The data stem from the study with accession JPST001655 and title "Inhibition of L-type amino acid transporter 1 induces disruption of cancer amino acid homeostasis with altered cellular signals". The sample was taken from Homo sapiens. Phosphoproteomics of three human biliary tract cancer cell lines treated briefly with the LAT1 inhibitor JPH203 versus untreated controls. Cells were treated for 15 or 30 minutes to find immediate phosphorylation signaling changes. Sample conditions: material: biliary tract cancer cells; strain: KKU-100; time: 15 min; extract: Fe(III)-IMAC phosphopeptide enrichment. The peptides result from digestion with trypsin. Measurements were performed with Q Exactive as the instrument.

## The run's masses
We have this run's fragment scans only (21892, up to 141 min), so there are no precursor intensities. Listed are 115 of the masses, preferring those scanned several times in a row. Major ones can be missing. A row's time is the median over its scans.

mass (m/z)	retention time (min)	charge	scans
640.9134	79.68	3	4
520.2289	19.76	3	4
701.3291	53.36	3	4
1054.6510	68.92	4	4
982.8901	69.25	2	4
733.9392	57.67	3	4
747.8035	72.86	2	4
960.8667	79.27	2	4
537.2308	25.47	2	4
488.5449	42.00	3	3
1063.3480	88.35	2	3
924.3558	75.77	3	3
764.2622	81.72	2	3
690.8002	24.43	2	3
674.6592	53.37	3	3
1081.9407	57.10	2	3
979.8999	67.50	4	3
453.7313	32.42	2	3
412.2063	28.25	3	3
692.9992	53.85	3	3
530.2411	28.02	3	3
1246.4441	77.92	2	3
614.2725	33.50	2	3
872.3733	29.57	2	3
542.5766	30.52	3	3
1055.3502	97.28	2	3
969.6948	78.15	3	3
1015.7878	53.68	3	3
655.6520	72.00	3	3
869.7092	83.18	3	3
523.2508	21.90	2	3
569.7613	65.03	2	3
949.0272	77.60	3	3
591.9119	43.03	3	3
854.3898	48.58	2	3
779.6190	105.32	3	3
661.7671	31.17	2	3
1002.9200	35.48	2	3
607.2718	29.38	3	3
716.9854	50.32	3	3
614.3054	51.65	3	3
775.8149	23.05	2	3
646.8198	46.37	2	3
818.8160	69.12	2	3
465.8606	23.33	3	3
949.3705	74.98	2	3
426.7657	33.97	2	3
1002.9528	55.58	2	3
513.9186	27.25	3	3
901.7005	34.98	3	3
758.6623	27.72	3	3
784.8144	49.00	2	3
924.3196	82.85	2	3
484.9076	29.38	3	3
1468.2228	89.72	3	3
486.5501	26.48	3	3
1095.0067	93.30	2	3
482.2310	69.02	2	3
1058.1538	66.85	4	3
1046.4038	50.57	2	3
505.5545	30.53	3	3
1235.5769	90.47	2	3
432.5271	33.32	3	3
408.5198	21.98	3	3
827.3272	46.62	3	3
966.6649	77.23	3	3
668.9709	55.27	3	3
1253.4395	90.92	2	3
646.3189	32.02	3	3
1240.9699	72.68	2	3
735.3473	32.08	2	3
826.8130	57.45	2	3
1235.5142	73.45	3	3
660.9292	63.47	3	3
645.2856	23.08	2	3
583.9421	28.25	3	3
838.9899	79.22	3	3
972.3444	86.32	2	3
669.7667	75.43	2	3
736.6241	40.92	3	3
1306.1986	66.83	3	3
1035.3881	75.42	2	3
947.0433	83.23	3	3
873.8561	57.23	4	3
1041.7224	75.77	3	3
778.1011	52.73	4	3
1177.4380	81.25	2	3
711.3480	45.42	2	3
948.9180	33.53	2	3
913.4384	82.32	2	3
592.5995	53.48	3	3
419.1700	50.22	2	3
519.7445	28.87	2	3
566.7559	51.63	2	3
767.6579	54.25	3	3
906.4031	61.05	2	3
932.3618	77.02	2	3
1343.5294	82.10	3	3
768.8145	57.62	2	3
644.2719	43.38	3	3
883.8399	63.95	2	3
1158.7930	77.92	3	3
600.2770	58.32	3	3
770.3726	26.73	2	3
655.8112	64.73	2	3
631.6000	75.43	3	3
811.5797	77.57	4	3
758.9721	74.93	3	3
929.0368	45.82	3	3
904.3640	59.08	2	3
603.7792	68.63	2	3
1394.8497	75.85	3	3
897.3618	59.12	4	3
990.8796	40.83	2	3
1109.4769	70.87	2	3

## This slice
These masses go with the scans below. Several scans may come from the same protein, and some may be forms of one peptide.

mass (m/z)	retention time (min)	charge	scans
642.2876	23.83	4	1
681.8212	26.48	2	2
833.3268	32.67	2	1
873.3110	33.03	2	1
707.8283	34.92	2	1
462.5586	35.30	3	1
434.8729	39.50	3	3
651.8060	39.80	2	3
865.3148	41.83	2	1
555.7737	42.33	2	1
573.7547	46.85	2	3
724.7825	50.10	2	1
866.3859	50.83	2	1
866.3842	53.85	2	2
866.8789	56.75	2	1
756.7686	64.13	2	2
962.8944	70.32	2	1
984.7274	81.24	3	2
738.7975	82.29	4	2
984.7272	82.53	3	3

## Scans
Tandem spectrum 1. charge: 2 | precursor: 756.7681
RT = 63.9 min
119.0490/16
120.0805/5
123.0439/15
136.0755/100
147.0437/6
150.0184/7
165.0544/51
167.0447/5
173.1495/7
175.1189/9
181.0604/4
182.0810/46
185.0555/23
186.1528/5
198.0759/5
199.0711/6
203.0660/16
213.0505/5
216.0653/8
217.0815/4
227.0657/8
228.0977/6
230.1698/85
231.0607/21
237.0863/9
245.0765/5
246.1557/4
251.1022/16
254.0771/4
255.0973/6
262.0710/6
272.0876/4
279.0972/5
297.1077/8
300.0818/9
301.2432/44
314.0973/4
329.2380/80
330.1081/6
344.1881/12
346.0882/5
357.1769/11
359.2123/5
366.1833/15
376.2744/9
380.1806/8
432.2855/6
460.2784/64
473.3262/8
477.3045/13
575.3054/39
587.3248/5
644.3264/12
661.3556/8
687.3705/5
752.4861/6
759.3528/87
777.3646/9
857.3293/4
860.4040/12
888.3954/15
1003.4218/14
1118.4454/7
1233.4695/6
Proposed sequence: [TMT6plex]-VMDS[Phospho]DEDDDY [98%]
Explained peaks: 136.0755 immonium Y, 182.0810 y(1), 203.0660 internal DD-CO, 217.0815 internal DE-CO, 227.0657 internal DE-H2O, 230.1698 whole tag, 231.0607 internal DD, 245.0765 internal DE, 279.0972 y(2)-H2O, 297.1077 y(2), 301.2432 a(1), 329.2380 b(1), 346.0882 internal DDD, 432.2855 a(2), 460.2784 b(2), 575.3054 b(3), 644.3264 b(4)-H3PO4, 759.3528 b(5)-H3PO4, 857.3293 b(5), 888.3954 b(6)-H3PO4, 1003.4218 b(7)-H3PO4, 1118.4454 b(8)-H3PO4, 1233.4695 b(9)-H3PO4

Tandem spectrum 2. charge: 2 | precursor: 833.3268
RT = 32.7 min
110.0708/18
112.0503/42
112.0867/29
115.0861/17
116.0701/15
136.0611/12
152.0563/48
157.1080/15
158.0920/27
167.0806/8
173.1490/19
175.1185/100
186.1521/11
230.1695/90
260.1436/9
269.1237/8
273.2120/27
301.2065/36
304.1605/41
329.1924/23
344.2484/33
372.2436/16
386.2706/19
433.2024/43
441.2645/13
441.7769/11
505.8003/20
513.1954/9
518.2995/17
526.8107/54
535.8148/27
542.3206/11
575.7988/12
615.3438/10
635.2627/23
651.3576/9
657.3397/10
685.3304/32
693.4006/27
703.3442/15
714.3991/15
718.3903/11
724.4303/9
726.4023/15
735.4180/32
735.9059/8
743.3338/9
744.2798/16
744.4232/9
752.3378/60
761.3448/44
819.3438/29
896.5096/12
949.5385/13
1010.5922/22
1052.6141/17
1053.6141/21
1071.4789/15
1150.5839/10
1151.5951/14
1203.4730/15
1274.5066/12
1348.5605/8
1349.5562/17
Proposed sequence: [TMT6plex]-AAS[Phospho]EDM[Oxidation]TSDEER [70%]; [TMT6plex]-AASEDM[Oxidation]T[Phospho]SDEER [25%]
Explained peaks for the leading candidate: 112.0867 immonium R-NH3, 157.1080 y(1)-H2O, 158.0920 y(1)-NH3, 175.1185 y(1), 230.1695 whole tag, 273.2120 a(1), 301.2065 b(1), 304.1605 y(2), 344.2484 a(2), 372.2436 b(2), 433.2024 y(3), 441.2645 b(3)-H3PO4, 635.2627 y(5), 685.3304 b(5)-H3PO4, 819.3438 y(7)-CH4SO

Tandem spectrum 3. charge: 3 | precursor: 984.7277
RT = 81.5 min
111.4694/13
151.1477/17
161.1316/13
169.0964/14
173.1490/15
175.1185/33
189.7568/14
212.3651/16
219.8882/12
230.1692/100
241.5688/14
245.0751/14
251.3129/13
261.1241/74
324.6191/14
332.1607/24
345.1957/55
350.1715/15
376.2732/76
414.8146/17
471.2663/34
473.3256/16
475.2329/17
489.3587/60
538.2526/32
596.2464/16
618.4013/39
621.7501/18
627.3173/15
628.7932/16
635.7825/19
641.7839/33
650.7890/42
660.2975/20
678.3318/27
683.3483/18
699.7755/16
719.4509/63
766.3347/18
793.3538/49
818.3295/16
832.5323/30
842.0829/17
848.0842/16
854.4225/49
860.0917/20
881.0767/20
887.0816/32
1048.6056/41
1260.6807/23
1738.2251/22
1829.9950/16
Proposed sequence: [TMT6plex]-DTYS[Phospho]DRSGS[Phospho]S[Phospho]S[Phospho]PDSEITELK[TMT6plex] [60%]; [TMT6plex]-DTYS[Phospho]DRS[Phospho]GSS[Phospho]S[Phospho]PDSEITELK[TMT6plex] [10%]; [TMT6plex]-DT[Phospho]YSDRSGS[Phospho]S[Phospho]S[Phospho]PDSEITELK[TMT6plex] [10%]; [TMT6plex]-DTYS[Phospho]DRS[Phospho]GS[Phospho]SS[Phospho]PDSEITELK[TMT6plex] [10%]
Explained peaks for the leading candidate: 230.1692 whole tag, 345.1957 b(1), 376.2732 y(1), 475.2329 b(6)-H3PO4^2, 489.3587 y(2), 596.2464 b(8)^2, 618.4013 y(3), 678.3318 b(4)-H3PO4, 719.4509 y(4), 793.3538 b(5)-H3PO4, 832.5323 y(5), 1048.6056 y(7), 1260.6807 y(9)

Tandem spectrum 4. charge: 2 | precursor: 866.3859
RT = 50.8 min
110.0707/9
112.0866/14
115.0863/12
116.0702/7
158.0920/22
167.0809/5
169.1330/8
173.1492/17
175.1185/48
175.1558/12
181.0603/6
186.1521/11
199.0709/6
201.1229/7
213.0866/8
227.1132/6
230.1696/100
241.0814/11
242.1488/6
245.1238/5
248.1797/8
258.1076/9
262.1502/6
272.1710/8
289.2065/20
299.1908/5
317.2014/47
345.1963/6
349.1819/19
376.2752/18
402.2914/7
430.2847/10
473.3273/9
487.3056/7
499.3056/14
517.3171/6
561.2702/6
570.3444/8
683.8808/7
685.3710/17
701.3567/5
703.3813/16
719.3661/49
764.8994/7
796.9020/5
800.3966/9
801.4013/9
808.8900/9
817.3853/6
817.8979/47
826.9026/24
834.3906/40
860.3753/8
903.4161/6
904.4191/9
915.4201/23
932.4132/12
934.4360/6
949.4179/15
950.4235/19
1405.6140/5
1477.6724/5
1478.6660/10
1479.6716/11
Proposed sequence: [TMT6plex]-SIS[Phospho]ADDDLQESSR [99%]
Explained peaks: 112.0866 immonium R-NH3, 158.0920 y(1)-NH3, 175.1185 y(1), 230.1696 whole tag, 242.1488 internal LQ, 245.1238 y(2)-NH3, 258.1076 internal QE, 262.1502 y(2), 289.2065 a(1), 317.2014 b(1), 349.1819 y(3), 402.2914 a(2), 430.2847 b(2), 499.3056 b(3)-H3PO4, 570.3444 b(4)-H3PO4, 685.3710 b(5)-H3PO4, 701.3567 y(6)-H2O, 719.3661 y(6), 800.3966 b(6)-H3PO4, 801.4013 b(6)-H3PO4 iso1, 834.3906 y(7), 915.4201 b(7)-H3PO4, 949.4179 y(8)

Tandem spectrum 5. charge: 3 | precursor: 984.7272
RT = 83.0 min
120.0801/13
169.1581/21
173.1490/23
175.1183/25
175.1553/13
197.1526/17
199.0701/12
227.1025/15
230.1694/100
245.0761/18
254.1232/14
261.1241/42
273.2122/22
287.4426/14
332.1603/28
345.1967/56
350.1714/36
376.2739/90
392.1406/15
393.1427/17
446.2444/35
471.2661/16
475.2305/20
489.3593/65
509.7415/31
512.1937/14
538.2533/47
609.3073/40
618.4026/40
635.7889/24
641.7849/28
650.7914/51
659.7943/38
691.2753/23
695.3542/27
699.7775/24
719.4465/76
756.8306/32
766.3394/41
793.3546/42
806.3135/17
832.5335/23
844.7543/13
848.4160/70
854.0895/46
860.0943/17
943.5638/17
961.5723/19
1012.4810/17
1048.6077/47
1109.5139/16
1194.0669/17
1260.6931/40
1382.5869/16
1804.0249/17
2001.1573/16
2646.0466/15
Proposed sequence: [TMT6plex]-DTYS[Phospho]DRSGS[Phospho]S[Phospho]S[Phospho]PDSEITELK[TMT6plex] [35%]; [TMT6plex]-DTYS[Phospho]DRS[Phospho]GSS[Phospho]S[Phospho]PDSEITELK[TMT6plex] [30%]; [TMT6plex]-DTYS[Phospho]DRS[Phospho]GS[Phospho]SS[Phospho]PDSEITELK[TMT6plex] [25%]
Explained peaks for the leading candidate: 230.1694 whole tag, 345.1967 b(1), 376.2739 y(1), 446.2444 b(2), 475.2305 b(6)-H3PO4^2, 489.3593 y(2), 609.3073 b(3), 618.4026 y(3), 719.4465 y(4), 793.3546 b(5)-H3PO4, 832.5335 y(5), 943.5638 y(6)-H2O, 961.5723 y(6), 1048.6077 y(7), 1260.6931 y(9)

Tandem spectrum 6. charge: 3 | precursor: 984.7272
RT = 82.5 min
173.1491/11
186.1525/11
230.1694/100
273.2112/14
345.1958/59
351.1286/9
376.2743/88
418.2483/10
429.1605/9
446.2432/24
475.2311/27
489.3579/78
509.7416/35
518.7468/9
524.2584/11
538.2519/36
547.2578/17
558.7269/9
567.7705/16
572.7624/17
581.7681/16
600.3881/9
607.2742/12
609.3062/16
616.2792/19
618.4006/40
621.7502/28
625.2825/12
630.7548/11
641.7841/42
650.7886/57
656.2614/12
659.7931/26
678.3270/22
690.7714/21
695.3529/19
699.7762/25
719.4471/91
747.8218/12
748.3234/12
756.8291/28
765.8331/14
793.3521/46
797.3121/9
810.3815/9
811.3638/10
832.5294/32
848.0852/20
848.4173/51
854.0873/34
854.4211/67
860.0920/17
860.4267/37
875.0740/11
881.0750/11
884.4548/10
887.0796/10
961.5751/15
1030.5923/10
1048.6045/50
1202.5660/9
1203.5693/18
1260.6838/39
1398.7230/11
Proposed sequence: [TMT6plex]-DTYS[Phospho]DRSGS[Phospho]S[Phospho]S[Phospho]PDSEITELK[TMT6plex] [60%]; [TMT6plex]-DTYSDRS[Phospho]GS[Phospho]S[Phospho]S[Phospho]PDSEITELK[TMT6plex] [30%]; [TMT6plex]-DTYS[Phospho]DRS[Phospho]GSS[Phospho]S[Phospho]PDSEITELK[TMT6plex] [5%]
Explained peaks for the leading candidate: 230.1694 whole tag, 345.1958 b(1), 376.2743 y(1), 418.2483 a(2), 429.1605 internal PDSE, 446.2432 b(2), 475.2311 b(6)-H3PO4^2, 489.3579 y(2), 518.7468 b(7)-H3PO4^2, 547.2578 b(8)-H3PO4^2, 558.7269 b(7)-H2O^2, 600.3881 y(3)-H2O, 609.3062 b(3), 618.4006 y(3), 630.7548 b(9)-H3PO4^2, 678.3270 b(4)-H3PO4, 719.4471 y(4), 793.3521 b(5)-H3PO4, 832.5294 y(5), 961.5751 y(6), 1030.5923 y(7)-H2O, 1048.6045 y(7), 1260.6838 y(9)

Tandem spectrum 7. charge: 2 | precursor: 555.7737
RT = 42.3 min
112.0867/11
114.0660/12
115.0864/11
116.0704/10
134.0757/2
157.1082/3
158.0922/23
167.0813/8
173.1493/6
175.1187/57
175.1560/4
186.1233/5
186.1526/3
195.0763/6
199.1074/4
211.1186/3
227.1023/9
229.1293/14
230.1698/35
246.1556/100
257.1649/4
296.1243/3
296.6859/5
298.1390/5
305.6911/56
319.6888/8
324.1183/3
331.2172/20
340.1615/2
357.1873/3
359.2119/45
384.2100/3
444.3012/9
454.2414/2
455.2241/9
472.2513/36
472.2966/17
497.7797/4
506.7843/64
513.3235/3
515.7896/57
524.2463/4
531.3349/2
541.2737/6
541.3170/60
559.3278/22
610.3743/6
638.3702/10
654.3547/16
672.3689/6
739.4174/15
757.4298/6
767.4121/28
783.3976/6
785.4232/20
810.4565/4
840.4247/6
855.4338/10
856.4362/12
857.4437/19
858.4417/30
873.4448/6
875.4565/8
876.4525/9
Proposed sequence: [TMT6plex]-ELS[Phospho]PEAR [99%]
Explained peaks: 112.0867 immonium R-NH3, 157.1082 y(1)-H2O, 158.0922 y(1)-NH3, 175.1187 y(1), 199.1074 internal PE-CO, 227.1023 internal PE, 229.1293 y(2)-NH3, 230.1698 whole tag, 246.1556 y(2), 298.1390 internal PEA, 331.2172 a(1), 357.1873 y(3)-H2O, 359.2119 b(1), 444.3012 a(2), 454.2414 y(4)-H2O, 455.2241 y(4)-NH3, 472.2513 y(4), 472.2966 b(2), 506.7843 precursor-H3PO4^2, 541.2737 y(5)-H3PO4, 541.3170 b(3)-H3PO4, 638.3702 b(4)-H3PO4, 654.3547 y(6)-H3PO4, 767.4121 b(5)-H3PO4

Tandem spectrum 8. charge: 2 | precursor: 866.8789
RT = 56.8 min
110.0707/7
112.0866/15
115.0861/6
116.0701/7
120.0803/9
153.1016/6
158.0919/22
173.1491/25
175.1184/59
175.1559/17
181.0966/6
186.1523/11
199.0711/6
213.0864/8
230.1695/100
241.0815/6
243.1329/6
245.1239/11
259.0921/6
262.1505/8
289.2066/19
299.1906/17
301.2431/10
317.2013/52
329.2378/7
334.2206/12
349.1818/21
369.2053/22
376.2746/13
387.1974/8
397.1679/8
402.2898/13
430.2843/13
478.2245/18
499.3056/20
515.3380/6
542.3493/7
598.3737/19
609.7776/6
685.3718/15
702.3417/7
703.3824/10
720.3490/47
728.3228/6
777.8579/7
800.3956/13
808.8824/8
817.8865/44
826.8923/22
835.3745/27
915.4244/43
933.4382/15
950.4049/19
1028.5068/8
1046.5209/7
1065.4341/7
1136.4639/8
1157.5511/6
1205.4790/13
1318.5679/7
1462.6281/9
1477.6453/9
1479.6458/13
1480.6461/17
Proposed sequence: [TMT6plex]-SIS[Phospho]ADDDLQESSR selected as M+1 [70%]
Explained peaks: 112.0866 immonium R-NH3, 158.0919 y(1)-NH3, 175.1184 y(1), 230.1695 whole tag, 245.1239 y(2)-NH3, 262.1505 y(2), 289.2066 a(1), 317.2013 b(1), 349.1818 y(3), 402.2898 a(2), 430.2843 b(2), 478.2245 y(4), 499.3056 b(3)-H3PO4, 685.3718 b(5)-H3PO4, 702.3417 y(6)-NH3, 800.3956 b(6)-H3PO4, 915.4244 b(7)-H3PO4, 1028.5068 b(8)-H3PO4

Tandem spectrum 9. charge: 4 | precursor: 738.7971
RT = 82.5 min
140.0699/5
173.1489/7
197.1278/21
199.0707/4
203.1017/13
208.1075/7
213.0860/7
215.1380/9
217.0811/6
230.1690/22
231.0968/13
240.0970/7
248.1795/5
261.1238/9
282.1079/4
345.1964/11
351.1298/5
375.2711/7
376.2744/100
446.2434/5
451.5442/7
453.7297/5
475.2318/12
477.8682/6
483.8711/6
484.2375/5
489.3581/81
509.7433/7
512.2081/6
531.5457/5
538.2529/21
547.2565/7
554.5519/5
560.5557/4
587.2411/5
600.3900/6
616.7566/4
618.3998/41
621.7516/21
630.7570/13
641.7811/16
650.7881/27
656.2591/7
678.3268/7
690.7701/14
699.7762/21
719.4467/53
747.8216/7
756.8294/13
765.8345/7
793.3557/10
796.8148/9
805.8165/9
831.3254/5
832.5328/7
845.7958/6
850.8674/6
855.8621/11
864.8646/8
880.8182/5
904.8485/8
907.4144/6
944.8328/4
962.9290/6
Proposed sequence: [TMT6plex]-DTYS[Phospho]DRSGS[Phospho]SS[Phospho]PDS[Phospho]EITELK[TMT6plex] [20%]; [TMT6plex]-DTYS[Phospho]DRSGS[Phospho]S[Phospho]S[Phospho]PDSEITELK[TMT6plex] [20%]; [TMT6plex]-DTYS[Phospho]DRS[Phospho]GSSS[Phospho]PDS[Phospho]EITELK[TMT6plex] [15%]; [TMT6plex]-DTYS[Phospho]DRS[Phospho]GSS[Phospho]S[Phospho]PDSEITELK[TMT6plex] [15%]
Explained peaks for the leading candidate: 197.1278 internal IT-H2O, 203.1017 internal TE-CO, 213.0860 internal PD, 215.1380 internal IT, 230.1690 whole tag, 231.0968 internal TE, 345.1964 b(1), 376.2744 y(1), 446.2434 b(2), 475.2318 b(6)-H3PO4^2, 489.3581 y(2), 547.2565 b(8)-H3PO4^2, 587.2411 b(8)-H2O^2, 600.3900 y(3)-H2O, 618.3998 y(3), 630.7570 b(9)-H3PO4^2, 678.3268 b(4)-H3PO4, 719.4467 y(4), 793.3557 b(5)-H3PO4, 832.5328 y(5)

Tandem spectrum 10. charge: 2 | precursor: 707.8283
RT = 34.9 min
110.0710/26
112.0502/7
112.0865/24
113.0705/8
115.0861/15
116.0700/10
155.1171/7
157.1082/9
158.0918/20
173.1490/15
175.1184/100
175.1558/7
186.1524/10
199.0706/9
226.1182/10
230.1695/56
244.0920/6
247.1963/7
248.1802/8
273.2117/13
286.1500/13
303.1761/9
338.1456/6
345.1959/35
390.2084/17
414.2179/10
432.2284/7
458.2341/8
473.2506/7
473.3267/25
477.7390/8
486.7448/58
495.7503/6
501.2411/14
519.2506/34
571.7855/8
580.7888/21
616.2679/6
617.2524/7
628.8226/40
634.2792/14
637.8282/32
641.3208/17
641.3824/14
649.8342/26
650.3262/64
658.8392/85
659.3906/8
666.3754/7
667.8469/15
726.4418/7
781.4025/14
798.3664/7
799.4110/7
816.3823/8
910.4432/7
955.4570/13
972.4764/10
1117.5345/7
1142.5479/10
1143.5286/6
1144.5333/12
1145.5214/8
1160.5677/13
Proposed sequence: [TMT6plex]-DS[Phospho]LRDESQR [95%]
Explained peaks: 112.0865 immonium R-NH3, 157.1082 y(1)-H2O, 158.0918 y(1)-NH3, 175.1184 y(1), 230.1695 whole tag, 286.1500 y(2)-NH3, 303.1761 y(2), 345.1959 b(1), 390.2084 y(3), 414.2179 b(2)-H3PO4, 486.7448 y(8)-H3PO4^2, 501.2411 y(4)-H2O, 519.2506 y(4), 571.7855 b(8)-H3PO4^2, 616.2679 y(5)-H2O, 617.2524 y(5)-NH3, 634.2792 y(5), 658.8392 precursor-H3PO4^2, 972.4764 y(8)-H3PO4

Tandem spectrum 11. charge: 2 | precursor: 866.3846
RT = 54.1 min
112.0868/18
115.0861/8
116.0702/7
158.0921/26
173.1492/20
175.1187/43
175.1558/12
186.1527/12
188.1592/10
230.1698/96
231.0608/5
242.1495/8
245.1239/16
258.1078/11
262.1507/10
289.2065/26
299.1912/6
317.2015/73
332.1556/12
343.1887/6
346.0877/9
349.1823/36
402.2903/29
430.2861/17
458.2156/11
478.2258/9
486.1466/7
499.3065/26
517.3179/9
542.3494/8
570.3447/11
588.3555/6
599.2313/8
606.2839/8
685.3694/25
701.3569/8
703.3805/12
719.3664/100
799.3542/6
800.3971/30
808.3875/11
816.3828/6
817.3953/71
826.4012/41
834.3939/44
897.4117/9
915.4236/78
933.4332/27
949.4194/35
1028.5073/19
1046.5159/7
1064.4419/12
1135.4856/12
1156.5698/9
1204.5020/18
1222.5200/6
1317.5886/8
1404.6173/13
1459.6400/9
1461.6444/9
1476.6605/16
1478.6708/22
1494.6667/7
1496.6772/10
The same precursor as scan 4, but 3 min later. Recurring here: scan 4's b(1), b(2), y(1), y(2), y(3), y(6), y(7) and y(8).
Proposed sequence: [TMT6plex]-SIS[Phospho]ADDDLQESSR [99%]
Explained peaks: 112.0868 immonium R-NH3, 158.0921 y(1)-NH3, 175.1187 y(1), 230.1698 whole tag, 231.0608 internal DD, 242.1495 internal LQ, 245.1239 y(2)-NH3, 258.1078 internal QE, 262.1507 y(2), 289.2065 a(1), 317.2015 b(1), 332.1556 y(3)-NH3, 346.0877 internal DDD, 349.1823 y(3), 402.2903 a(2), 430.2861 b(2), 478.2258 y(4), 499.3065 b(3)-H3PO4, 570.3447 b(4)-H3PO4, 606.2839 y(5), 685.3694 b(5)-H3PO4, 701.3569 y(6)-H2O, 719.3664 y(6), 800.3971 b(6)-H3PO4, 816.3828 y(7)-H2O, 817.3953 precursor-H3PO4^2, 834.3939 y(7), 915.4236 b(7)-H3PO4, 949.4194 y(8), 1028.5073 b(8)-H3PO4, 1064.4419 y(9), 1135.4856 y(10), 1156.5698 b(9)-H3PO4, 1204.5020 y(11)-H3PO4, 1317.5886 y(12)-H3PO4

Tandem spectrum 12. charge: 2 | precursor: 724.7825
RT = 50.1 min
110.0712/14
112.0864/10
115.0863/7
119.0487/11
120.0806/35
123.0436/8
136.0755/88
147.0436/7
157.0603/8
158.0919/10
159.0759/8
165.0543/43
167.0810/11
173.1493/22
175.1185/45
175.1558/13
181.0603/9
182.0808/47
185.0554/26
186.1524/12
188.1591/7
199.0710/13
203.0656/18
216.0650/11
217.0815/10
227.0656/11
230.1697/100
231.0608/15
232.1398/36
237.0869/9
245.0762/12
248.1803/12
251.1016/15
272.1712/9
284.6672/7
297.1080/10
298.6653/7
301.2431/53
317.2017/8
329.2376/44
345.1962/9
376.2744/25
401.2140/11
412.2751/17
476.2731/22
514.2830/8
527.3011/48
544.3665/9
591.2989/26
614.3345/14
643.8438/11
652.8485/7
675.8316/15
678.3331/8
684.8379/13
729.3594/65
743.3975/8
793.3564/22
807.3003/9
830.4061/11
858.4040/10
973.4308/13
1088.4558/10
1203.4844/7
Against scan 1, the neutral mass is about 63.97 Da lighter. Recurring here: that scan's b(1), y(1) and y(2). Moved by the same mass: scan 1's b(5) to 793.3564.
Proposed sequence: [TMT6plex]-VM[Oxidation]DSDEDDDY [99%]
Explained peaks: 136.0755 immonium Y, 182.0808 y(1), 230.1697 whole tag, 297.1080 y(2), 301.2431 a(1), 329.2376 b(1), 412.2751 b(2)-CH4SO, 476.2731 b(2), 527.3011 b(3)-CH4SO, 591.2989 b(3), 614.3345 b(4)-CH4SO, 678.3331 b(4), 729.3594 b(5)-CH4SO, 793.3564 b(5), 858.4040 b(6)-CH4SO, 973.4308 b(7)-CH4SO, 1088.4558 b(8)-CH4SO, 1203.4844 b(9)-CH4SO

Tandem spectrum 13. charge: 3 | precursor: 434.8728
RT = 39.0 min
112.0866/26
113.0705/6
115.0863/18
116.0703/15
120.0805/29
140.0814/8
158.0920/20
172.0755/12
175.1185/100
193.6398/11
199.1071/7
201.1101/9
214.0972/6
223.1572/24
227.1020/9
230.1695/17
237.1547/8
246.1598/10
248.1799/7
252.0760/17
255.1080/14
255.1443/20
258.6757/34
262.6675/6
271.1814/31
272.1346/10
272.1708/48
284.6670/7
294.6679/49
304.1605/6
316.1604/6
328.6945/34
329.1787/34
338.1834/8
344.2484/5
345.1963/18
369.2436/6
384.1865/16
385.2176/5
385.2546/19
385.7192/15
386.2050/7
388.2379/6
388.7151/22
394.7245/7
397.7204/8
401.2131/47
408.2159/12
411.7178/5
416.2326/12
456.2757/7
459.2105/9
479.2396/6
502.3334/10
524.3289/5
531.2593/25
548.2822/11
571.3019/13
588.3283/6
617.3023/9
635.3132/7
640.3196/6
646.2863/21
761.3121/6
Proposed sequence: [TMT6plex]-RSDS[Phospho]FPER [99%]
Explained peaks: 112.0866 immonium R-NH3, 120.0805 immonium F, 158.0920 y(1)-NH3, 175.1185 y(1), 193.6398 b(1)^2, 201.1101 y(3)^2, 230.1695 whole tag, 237.1547 b(2)^2, 294.6679 b(3)^2, 304.1605 y(2), 329.1787 b(4)-H3PO4^2, 384.1865 y(3)-NH3, 401.2131 y(3), 456.2757 b(2)-NH3, 531.2593 y(4)-NH3, 548.2822 y(4), 571.3019 b(3)-NH3, 588.3283 b(3), 617.3023 y(5)-H3PO4

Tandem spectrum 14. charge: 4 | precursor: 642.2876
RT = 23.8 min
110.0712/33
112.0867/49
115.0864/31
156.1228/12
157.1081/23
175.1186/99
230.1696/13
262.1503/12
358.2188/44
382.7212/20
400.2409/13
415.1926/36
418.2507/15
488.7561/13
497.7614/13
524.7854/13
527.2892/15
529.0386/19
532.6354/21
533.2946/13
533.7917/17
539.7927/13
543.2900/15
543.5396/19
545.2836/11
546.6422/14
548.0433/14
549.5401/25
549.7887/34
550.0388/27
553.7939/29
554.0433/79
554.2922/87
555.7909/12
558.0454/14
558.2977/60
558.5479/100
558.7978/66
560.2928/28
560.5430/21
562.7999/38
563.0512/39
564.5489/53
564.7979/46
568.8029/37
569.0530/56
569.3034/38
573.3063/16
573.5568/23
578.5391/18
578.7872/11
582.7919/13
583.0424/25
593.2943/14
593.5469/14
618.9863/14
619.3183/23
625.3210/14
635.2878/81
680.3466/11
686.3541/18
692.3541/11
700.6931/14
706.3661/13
Proposed sequence: unknown

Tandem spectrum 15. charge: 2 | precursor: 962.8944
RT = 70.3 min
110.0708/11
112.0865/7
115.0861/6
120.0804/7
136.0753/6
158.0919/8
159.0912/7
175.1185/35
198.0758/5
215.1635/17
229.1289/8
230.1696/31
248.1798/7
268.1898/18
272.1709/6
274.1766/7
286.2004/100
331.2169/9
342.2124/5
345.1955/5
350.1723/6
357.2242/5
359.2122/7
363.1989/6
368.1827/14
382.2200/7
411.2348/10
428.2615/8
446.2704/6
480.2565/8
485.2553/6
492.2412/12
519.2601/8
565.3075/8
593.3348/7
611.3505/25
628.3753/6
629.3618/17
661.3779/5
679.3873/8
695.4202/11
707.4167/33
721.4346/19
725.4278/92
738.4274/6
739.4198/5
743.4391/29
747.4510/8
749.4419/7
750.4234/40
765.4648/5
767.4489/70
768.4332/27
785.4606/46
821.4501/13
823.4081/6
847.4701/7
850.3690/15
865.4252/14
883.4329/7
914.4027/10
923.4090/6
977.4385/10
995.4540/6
Proposed sequence: [TMT6plex]-EGS[Phospho]TEFDWGDETSR [65%]; [TMT6plex]-EGST[Phospho]EFDWGDETSR [25%]
Explained peaks for the leading candidate: 112.0865 immonium R-NH3, 120.0804 immonium F, 158.0919 y(1)-NH3, 159.0912 immonium W, 175.1185 y(1), 230.1696 whole tag, 331.2169 a(1), 359.2122 b(1), 363.1989 y(3), 485.2553 b(3)-H3PO4, 492.2412 y(4), 850.3690 y(7), 977.4385 b(7)-H3PO4

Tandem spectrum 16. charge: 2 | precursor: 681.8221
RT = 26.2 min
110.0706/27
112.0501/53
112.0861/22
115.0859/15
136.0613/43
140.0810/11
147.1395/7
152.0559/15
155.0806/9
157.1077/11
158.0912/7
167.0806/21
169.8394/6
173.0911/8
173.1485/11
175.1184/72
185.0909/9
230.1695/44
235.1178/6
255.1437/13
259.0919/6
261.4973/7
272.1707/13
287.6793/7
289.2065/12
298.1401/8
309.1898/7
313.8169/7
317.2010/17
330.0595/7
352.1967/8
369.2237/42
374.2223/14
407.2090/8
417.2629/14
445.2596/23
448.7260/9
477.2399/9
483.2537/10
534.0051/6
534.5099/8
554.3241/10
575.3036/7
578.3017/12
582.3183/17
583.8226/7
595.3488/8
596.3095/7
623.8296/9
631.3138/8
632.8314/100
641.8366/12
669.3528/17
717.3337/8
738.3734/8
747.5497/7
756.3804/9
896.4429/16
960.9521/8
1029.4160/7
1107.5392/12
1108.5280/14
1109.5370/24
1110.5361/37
Proposed sequence: [TMT6plex]-SGAHSSAS[Phospho]PPR [70%]; [TMT6plex]-SGAHSS[Phospho]ASPPR [25%]
Explained peaks for the leading candidate: 110.0706 immonium H, 112.0861 immonium R-NH3, 157.1077 y(1)-H2O, 158.0912 y(1)-NH3, 175.1184 y(1), 230.1695 whole tag, 255.1437 y(2)-NH3, 272.1707 y(2), 289.2065 a(1), 317.2010 b(1), 352.1967 y(3)-NH3, 369.2237 y(3), 374.2223 b(2), 417.2629 a(3), 445.2596 b(3), 448.7260 b(8)-H3PO4^2, 554.3241 a(4), 582.3183 b(4), 596.3095 y(6)-H3PO4, 632.8314 precursor-H3PO4^2, 669.3528 b(5), 738.3734 b(6)-H2O, 756.3804 b(6), 896.4429 b(8)-H3PO4, 1029.4160 y(10)-NH3

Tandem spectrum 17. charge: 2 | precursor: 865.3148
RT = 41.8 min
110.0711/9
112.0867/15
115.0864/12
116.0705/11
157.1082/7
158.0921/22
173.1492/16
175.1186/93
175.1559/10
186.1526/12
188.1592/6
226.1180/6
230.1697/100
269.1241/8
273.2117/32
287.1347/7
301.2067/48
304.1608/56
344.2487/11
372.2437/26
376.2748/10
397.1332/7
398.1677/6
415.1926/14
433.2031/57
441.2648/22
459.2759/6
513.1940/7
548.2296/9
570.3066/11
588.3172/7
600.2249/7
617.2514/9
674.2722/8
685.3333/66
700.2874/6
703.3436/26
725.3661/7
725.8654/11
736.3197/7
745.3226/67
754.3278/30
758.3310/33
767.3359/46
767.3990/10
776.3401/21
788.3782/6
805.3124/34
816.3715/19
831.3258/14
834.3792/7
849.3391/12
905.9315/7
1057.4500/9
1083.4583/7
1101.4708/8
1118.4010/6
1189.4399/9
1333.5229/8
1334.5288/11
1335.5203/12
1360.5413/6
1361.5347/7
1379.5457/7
Proposed sequence: [TMT6plex]-AASEDMT[Phospho]S[Phospho]DEER [55%]; [TMT6plex]-AAS[Phospho]EDMTS[Phospho]DEER [35%]
Explained peaks for the leading candidate: 112.0867 immonium R-NH3, 157.1082 y(1)-H2O, 158.0921 y(1)-NH3, 175.1186 y(1), 230.1697 whole tag, 273.2117 a(1), 287.1347 y(2)-NH3, 301.2067 b(1), 304.1608 y(2), 344.2487 a(2), 372.2437 b(2), 415.1926 y(3)-H2O, 433.2031 y(3), 441.2648 b(3)-H2O, 459.2759 b(3), 548.2296 y(4), 570.3066 b(4)-H2O, 588.3172 b(4), 617.2514 y(5)-H3PO4, 685.3333 b(5)-H2O, 703.3436 b(5), 816.3715 b(6)-H2O, 834.3792 b(6)

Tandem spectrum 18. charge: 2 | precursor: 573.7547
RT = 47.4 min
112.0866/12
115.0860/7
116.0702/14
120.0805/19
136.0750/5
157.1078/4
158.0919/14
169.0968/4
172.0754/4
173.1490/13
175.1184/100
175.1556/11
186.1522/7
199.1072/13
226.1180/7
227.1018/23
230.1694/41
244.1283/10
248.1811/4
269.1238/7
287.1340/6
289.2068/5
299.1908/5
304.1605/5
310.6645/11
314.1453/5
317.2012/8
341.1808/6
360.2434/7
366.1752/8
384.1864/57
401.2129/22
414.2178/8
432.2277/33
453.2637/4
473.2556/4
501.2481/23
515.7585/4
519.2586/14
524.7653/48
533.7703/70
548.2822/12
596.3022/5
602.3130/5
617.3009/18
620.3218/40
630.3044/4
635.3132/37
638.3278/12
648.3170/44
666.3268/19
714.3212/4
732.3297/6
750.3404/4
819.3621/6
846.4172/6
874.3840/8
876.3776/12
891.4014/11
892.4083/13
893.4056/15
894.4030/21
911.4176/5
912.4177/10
Relative to scan 13, the neutral mass is about 156.10 Da lighter. The peaks in common include that scan's y(1), y(2), y(3) and y(4). Shifted by that mass: that scan's b(3) to 432.2277 (b(2) here).
Proposed sequence: [TMT6plex]-SDS[Phospho]FPER [95%]; [TMT6plex]-S[Phospho]DSFPER [5%]
Explained peaks for the leading candidate: 112.0866 immonium R-NH3, 120.0805 immonium F, 157.1078 y(1)-H2O, 158.0919 y(1)-NH3, 175.1184 y(1), 199.1072 internal PE-CO, 227.1018 internal PE, 230.1694 whole tag, 287.1340 y(2)-NH3, 289.2068 a(1), 304.1605 y(2), 317.2012 b(1), 384.1864 y(3)-NH3, 401.2129 y(3), 414.2178 b(2)-H2O, 432.2277 b(2), 501.2481 b(3)-H3PO4, 524.7653 precursor-H3PO4^2, 548.2822 y(4), 617.3009 y(5)-H3PO4, 648.3170 b(4)-H3PO4, 732.3297 y(6)-H3PO4

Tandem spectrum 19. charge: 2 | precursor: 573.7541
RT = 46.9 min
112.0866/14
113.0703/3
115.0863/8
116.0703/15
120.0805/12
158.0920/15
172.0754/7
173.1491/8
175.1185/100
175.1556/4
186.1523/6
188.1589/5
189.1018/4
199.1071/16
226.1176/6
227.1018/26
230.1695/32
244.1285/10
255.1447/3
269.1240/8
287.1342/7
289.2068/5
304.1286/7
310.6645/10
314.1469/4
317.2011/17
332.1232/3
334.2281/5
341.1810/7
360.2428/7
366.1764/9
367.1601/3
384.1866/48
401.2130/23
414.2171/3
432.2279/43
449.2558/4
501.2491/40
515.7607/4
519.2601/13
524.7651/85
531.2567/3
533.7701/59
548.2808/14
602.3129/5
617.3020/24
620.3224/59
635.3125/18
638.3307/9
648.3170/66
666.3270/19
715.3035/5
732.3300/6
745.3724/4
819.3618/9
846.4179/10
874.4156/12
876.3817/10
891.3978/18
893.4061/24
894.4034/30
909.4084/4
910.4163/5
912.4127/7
Same precursor as scan 18. Recurring here: that scan's b(1), b(2), y(1), y(3) and y(4).
Proposed sequence: [TMT6plex]-SDS[Phospho]FPER [99%]
Explained peaks: 112.0866 immonium R-NH3, 120.0805 immonium F, 158.0920 y(1)-NH3, 175.1185 y(1), 199.1071 internal PE-CO, 227.1018 internal PE, 230.1695 whole tag, 287.1342 y(2)-NH3, 289.2068 a(1), 317.2011 b(1), 384.1866 y(3)-NH3, 401.2130 y(3), 414.2171 b(2)-H2O, 432.2279 b(2), 501.2491 b(3)-H3PO4, 524.7651 precursor-H3PO4^2, 531.2567 y(4)-NH3, 548.2808 y(4), 617.3020 y(5)-H3PO4, 648.3170 b(4)-H3PO4, 732.3300 y(6)-H3PO4, 745.3724 b(5)-H3PO4, 874.4156 b(6)-H3PO4

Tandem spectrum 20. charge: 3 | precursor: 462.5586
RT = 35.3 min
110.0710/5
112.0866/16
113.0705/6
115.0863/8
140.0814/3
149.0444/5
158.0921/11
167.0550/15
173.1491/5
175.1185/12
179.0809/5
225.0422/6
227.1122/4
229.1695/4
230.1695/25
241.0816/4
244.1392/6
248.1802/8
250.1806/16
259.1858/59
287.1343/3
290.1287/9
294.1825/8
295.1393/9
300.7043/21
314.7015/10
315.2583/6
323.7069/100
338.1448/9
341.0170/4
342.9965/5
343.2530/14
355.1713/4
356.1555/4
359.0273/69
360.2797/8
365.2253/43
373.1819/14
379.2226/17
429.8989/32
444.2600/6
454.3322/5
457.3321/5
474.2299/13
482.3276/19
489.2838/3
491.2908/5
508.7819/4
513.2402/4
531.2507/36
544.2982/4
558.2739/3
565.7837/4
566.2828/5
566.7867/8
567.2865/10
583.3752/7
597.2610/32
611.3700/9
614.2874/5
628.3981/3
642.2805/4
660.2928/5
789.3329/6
Proposed sequence: [TMT6plex]-RELTDAES[Phospho]R [60%]
Explained peaks: 112.0866 immonium R-NH3, 158.0921 y(1)-NH3, 175.1185 y(1), 230.1695 whole tag, 244.1392 y(2)-H3PO4, 314.7015 b(3)^2, 365.2253 b(4)^2, 373.1819 y(3)-H3PO4, 429.8989 precursor-H3PO4^3, 611.3700 b(3)-NH3, 628.3981 b(3), 660.2928 y(6)-H3PO4

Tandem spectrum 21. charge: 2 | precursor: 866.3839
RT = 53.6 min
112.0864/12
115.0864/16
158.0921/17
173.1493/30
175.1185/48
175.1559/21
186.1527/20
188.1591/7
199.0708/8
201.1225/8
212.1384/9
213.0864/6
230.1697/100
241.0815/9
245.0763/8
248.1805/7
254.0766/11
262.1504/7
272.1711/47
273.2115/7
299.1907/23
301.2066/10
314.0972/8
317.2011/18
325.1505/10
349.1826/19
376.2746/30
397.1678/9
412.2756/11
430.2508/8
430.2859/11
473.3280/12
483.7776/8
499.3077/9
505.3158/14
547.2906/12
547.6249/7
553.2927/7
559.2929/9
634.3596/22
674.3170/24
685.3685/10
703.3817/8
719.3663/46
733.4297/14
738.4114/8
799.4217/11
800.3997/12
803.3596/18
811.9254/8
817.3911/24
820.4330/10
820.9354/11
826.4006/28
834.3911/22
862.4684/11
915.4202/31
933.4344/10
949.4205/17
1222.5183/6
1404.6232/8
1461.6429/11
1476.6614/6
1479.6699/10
The same precursor as scan 11. A modification may sit on another residue here, which would move the fragments between the two sites. Recurring here: scan 11's y(1), y(2), y(3), y(6), y(7) and y(8).
Proposed sequence: [TMT6plex]-S[Phospho]ISADDDLQESSR [75%]; [TMT6plex]-SIS[Phospho]ADDDLQESSR [20%]
Explained peaks for the leading candidate: 112.0864 immonium R-NH3, 158.0921 y(1)-NH3, 175.1185 y(1), 230.1697 whole tag, 262.1504 y(2), 349.1826 y(3), 397.1678 b(1), 412.2756 b(2)-H3PO4, 499.3077 b(3)-H3PO4, 685.3685 b(5)-H3PO4, 719.3663 y(6), 800.3997 b(6)-H3PO4, 817.3911 precursor-H3PO4^2, 834.3911 y(7), 915.4202 b(7)-H3PO4, 949.4205 y(8), 1222.5183 y(11)

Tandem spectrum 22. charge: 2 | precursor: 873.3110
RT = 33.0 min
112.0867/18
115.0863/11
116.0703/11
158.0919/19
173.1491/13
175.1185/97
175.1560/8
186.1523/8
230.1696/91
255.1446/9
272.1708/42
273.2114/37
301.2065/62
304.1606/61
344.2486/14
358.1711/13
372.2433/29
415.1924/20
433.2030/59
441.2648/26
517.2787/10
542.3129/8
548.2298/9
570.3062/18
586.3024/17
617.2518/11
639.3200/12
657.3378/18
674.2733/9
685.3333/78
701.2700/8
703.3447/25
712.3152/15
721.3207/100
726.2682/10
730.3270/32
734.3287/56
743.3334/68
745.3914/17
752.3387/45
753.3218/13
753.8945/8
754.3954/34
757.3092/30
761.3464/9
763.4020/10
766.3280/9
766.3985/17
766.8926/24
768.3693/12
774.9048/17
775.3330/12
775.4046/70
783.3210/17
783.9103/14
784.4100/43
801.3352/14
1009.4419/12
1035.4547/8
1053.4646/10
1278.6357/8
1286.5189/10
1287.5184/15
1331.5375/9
Proposed sequence: [TMT6plex]-AAS[Phospho]EDM[Oxidation]TS[Phospho]DEER [80%]; [TMT6plex]-AAS[Phospho]EDM[Oxidation]T[Phospho]SDEER [15%]
Explained peaks for the leading candidate: 112.0867 immonium R-NH3, 158.0919 y(1)-NH3, 175.1185 y(1), 230.1696 whole tag, 273.2114 a(1), 301.2065 b(1), 304.1606 y(2), 344.2486 a(2), 372.2433 b(2), 415.1924 y(3)-H2O, 433.2030 y(3), 441.2648 b(3)-H3PO4, 548.2298 y(4), 570.3062 b(4)-H3PO4, 617.2518 y(5)-H3PO4, 685.3333 b(5)-H3PO4

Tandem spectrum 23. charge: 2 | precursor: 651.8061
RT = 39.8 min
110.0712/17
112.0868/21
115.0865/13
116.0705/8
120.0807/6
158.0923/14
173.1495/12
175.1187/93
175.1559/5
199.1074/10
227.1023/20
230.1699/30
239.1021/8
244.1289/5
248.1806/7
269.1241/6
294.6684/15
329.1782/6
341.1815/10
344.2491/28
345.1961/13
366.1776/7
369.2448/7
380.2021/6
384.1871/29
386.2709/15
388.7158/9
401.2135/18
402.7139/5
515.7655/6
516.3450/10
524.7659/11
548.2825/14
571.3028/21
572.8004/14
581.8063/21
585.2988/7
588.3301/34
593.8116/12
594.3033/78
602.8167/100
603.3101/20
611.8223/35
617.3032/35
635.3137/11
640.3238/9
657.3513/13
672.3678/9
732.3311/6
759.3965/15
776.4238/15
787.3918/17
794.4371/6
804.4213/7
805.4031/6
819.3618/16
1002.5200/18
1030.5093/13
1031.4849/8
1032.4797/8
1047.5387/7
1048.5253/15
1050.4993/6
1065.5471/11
The same neutral mass as scan 13, in a different charge state. Shared peaks include that scan's b(3), y(1), y(3) and y(4).
Proposed sequence: [TMT6plex]-RSDS[Phospho]FPER [99%]
Explained peaks: 112.0868 immonium R-NH3, 120.0807 immonium F, 158.0923 y(1)-NH3, 175.1187 y(1), 199.1074 internal PE-CO, 227.1023 internal PE, 230.1699 whole tag, 329.1782 b(4)-H3PO4^2, 384.1871 y(3)-NH3, 386.2709 b(1), 401.2135 y(3), 402.7139 b(5)-H3PO4^2, 515.7655 b(7)-H3PO4^2, 548.2825 y(4), 571.3028 b(3)-NH3, 588.3301 b(3), 602.8167 precursor-H3PO4^2, 617.3032 y(5)-H3PO4, 657.3513 b(4)-H3PO4, 732.3311 y(6)-H3PO4, 804.4213 b(5)-H3PO4, 819.3618 y(7)-H3PO4, 1030.5093 b(7)-H3PO4

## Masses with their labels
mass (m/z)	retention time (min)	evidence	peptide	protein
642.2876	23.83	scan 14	unknown	-
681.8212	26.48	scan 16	[TMT6plex]-SGAHSSAS[Phospho]PPR (site uncertain)	NELFE
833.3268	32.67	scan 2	[TMT6plex]-AAS[Phospho]EDM[Oxidation]TSDEER (site uncertain)	CIC
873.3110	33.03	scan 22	[TMT6plex]-AAS[Phospho]EDM[Oxidation]TS[Phospho]DEER (site uncertain)	CIC
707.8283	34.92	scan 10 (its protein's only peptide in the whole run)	[TMT6plex]-DS[Phospho]LRDESQR	CCDC43 (rests on one peptide)
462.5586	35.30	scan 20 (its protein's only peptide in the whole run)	[TMT6plex]-RELTDAES[Phospho]R (uncertain)	TFEB, if the peptide is right (rests on one peptide)
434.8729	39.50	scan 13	[TMT6plex]-RSDS[Phospho]FPER	NELFE
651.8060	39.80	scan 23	[TMT6plex]-RSDS[Phospho]FPER	NELFE
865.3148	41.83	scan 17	[TMT6plex]-AASEDMT[Phospho]S[Phospho]DEER (site uncertain)	CIC
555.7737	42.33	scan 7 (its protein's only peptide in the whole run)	[TMT6plex]-ELS[Phospho]PEAR	CCDC167 (rests on one peptide)
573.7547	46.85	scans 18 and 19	[TMT6plex]-SDS[Phospho]FPER	NELFE
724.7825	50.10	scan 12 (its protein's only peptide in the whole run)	[TMT6plex]-VM[Oxidation]DSDEDDDY	PDCD5 (rests on one peptide)
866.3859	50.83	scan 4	[TMT6plex]-SIS[Phospho]ADDDLQESSR	NELFE
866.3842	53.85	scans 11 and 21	[TMT6plex]-SIS[Phospho]ADDDLQESSR	NELFE
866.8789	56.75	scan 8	[TMT6plex]-SIS[Phospho]ADDDLQESSR selected as M+1 (uncertain)	NELFE, if the peptide is right
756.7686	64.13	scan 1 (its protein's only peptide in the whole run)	[TMT6plex]-VMDS[Phospho]DEDDDY	PDCD5 (rests on one peptide)
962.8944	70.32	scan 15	[TMT6plex]-EGS[Phospho]TEFDWGDETSR (site uncertain)	CIC
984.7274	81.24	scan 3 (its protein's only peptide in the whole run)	[TMT6plex]-DTYS[Phospho]DRSGS[Phospho]S[Phospho]S[Phospho]PDSEITELK[TMT6plex] (site uncertain)	CTPS1 (rests on one peptide)
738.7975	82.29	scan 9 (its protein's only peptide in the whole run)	[TMT6plex]-DTYS[Phospho]DRSGS[Phospho]SS[Phospho]PDS[Phospho]EITELK[TMT6plex] (only a guess)	CTPS1, if the peptide is right (rests on one peptide)
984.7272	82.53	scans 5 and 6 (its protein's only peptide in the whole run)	[TMT6plex]-DTYS[Phospho]DRSGS[Phospho]S[Phospho]S[Phospho]PDSEITELK[TMT6plex] (site uncertain)	CTPS1 (rests on one peptide)

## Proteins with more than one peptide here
- Scans 2, 15, 17 and 22: 2 peptides of Protein capicua homolog (CIC, Q96RK0). These scans cover residues 553-566 and 1338-1349 of its 2517 residues.
- Scans 4, 11, 13, 16, 18, 19, 21 and 23: 4 peptides of Negative elongation factor E (NELFE, P18615). These scans cover residues 113-125, 174-184 and 248-255 of its 380 residues. Scan 8 may belong here too.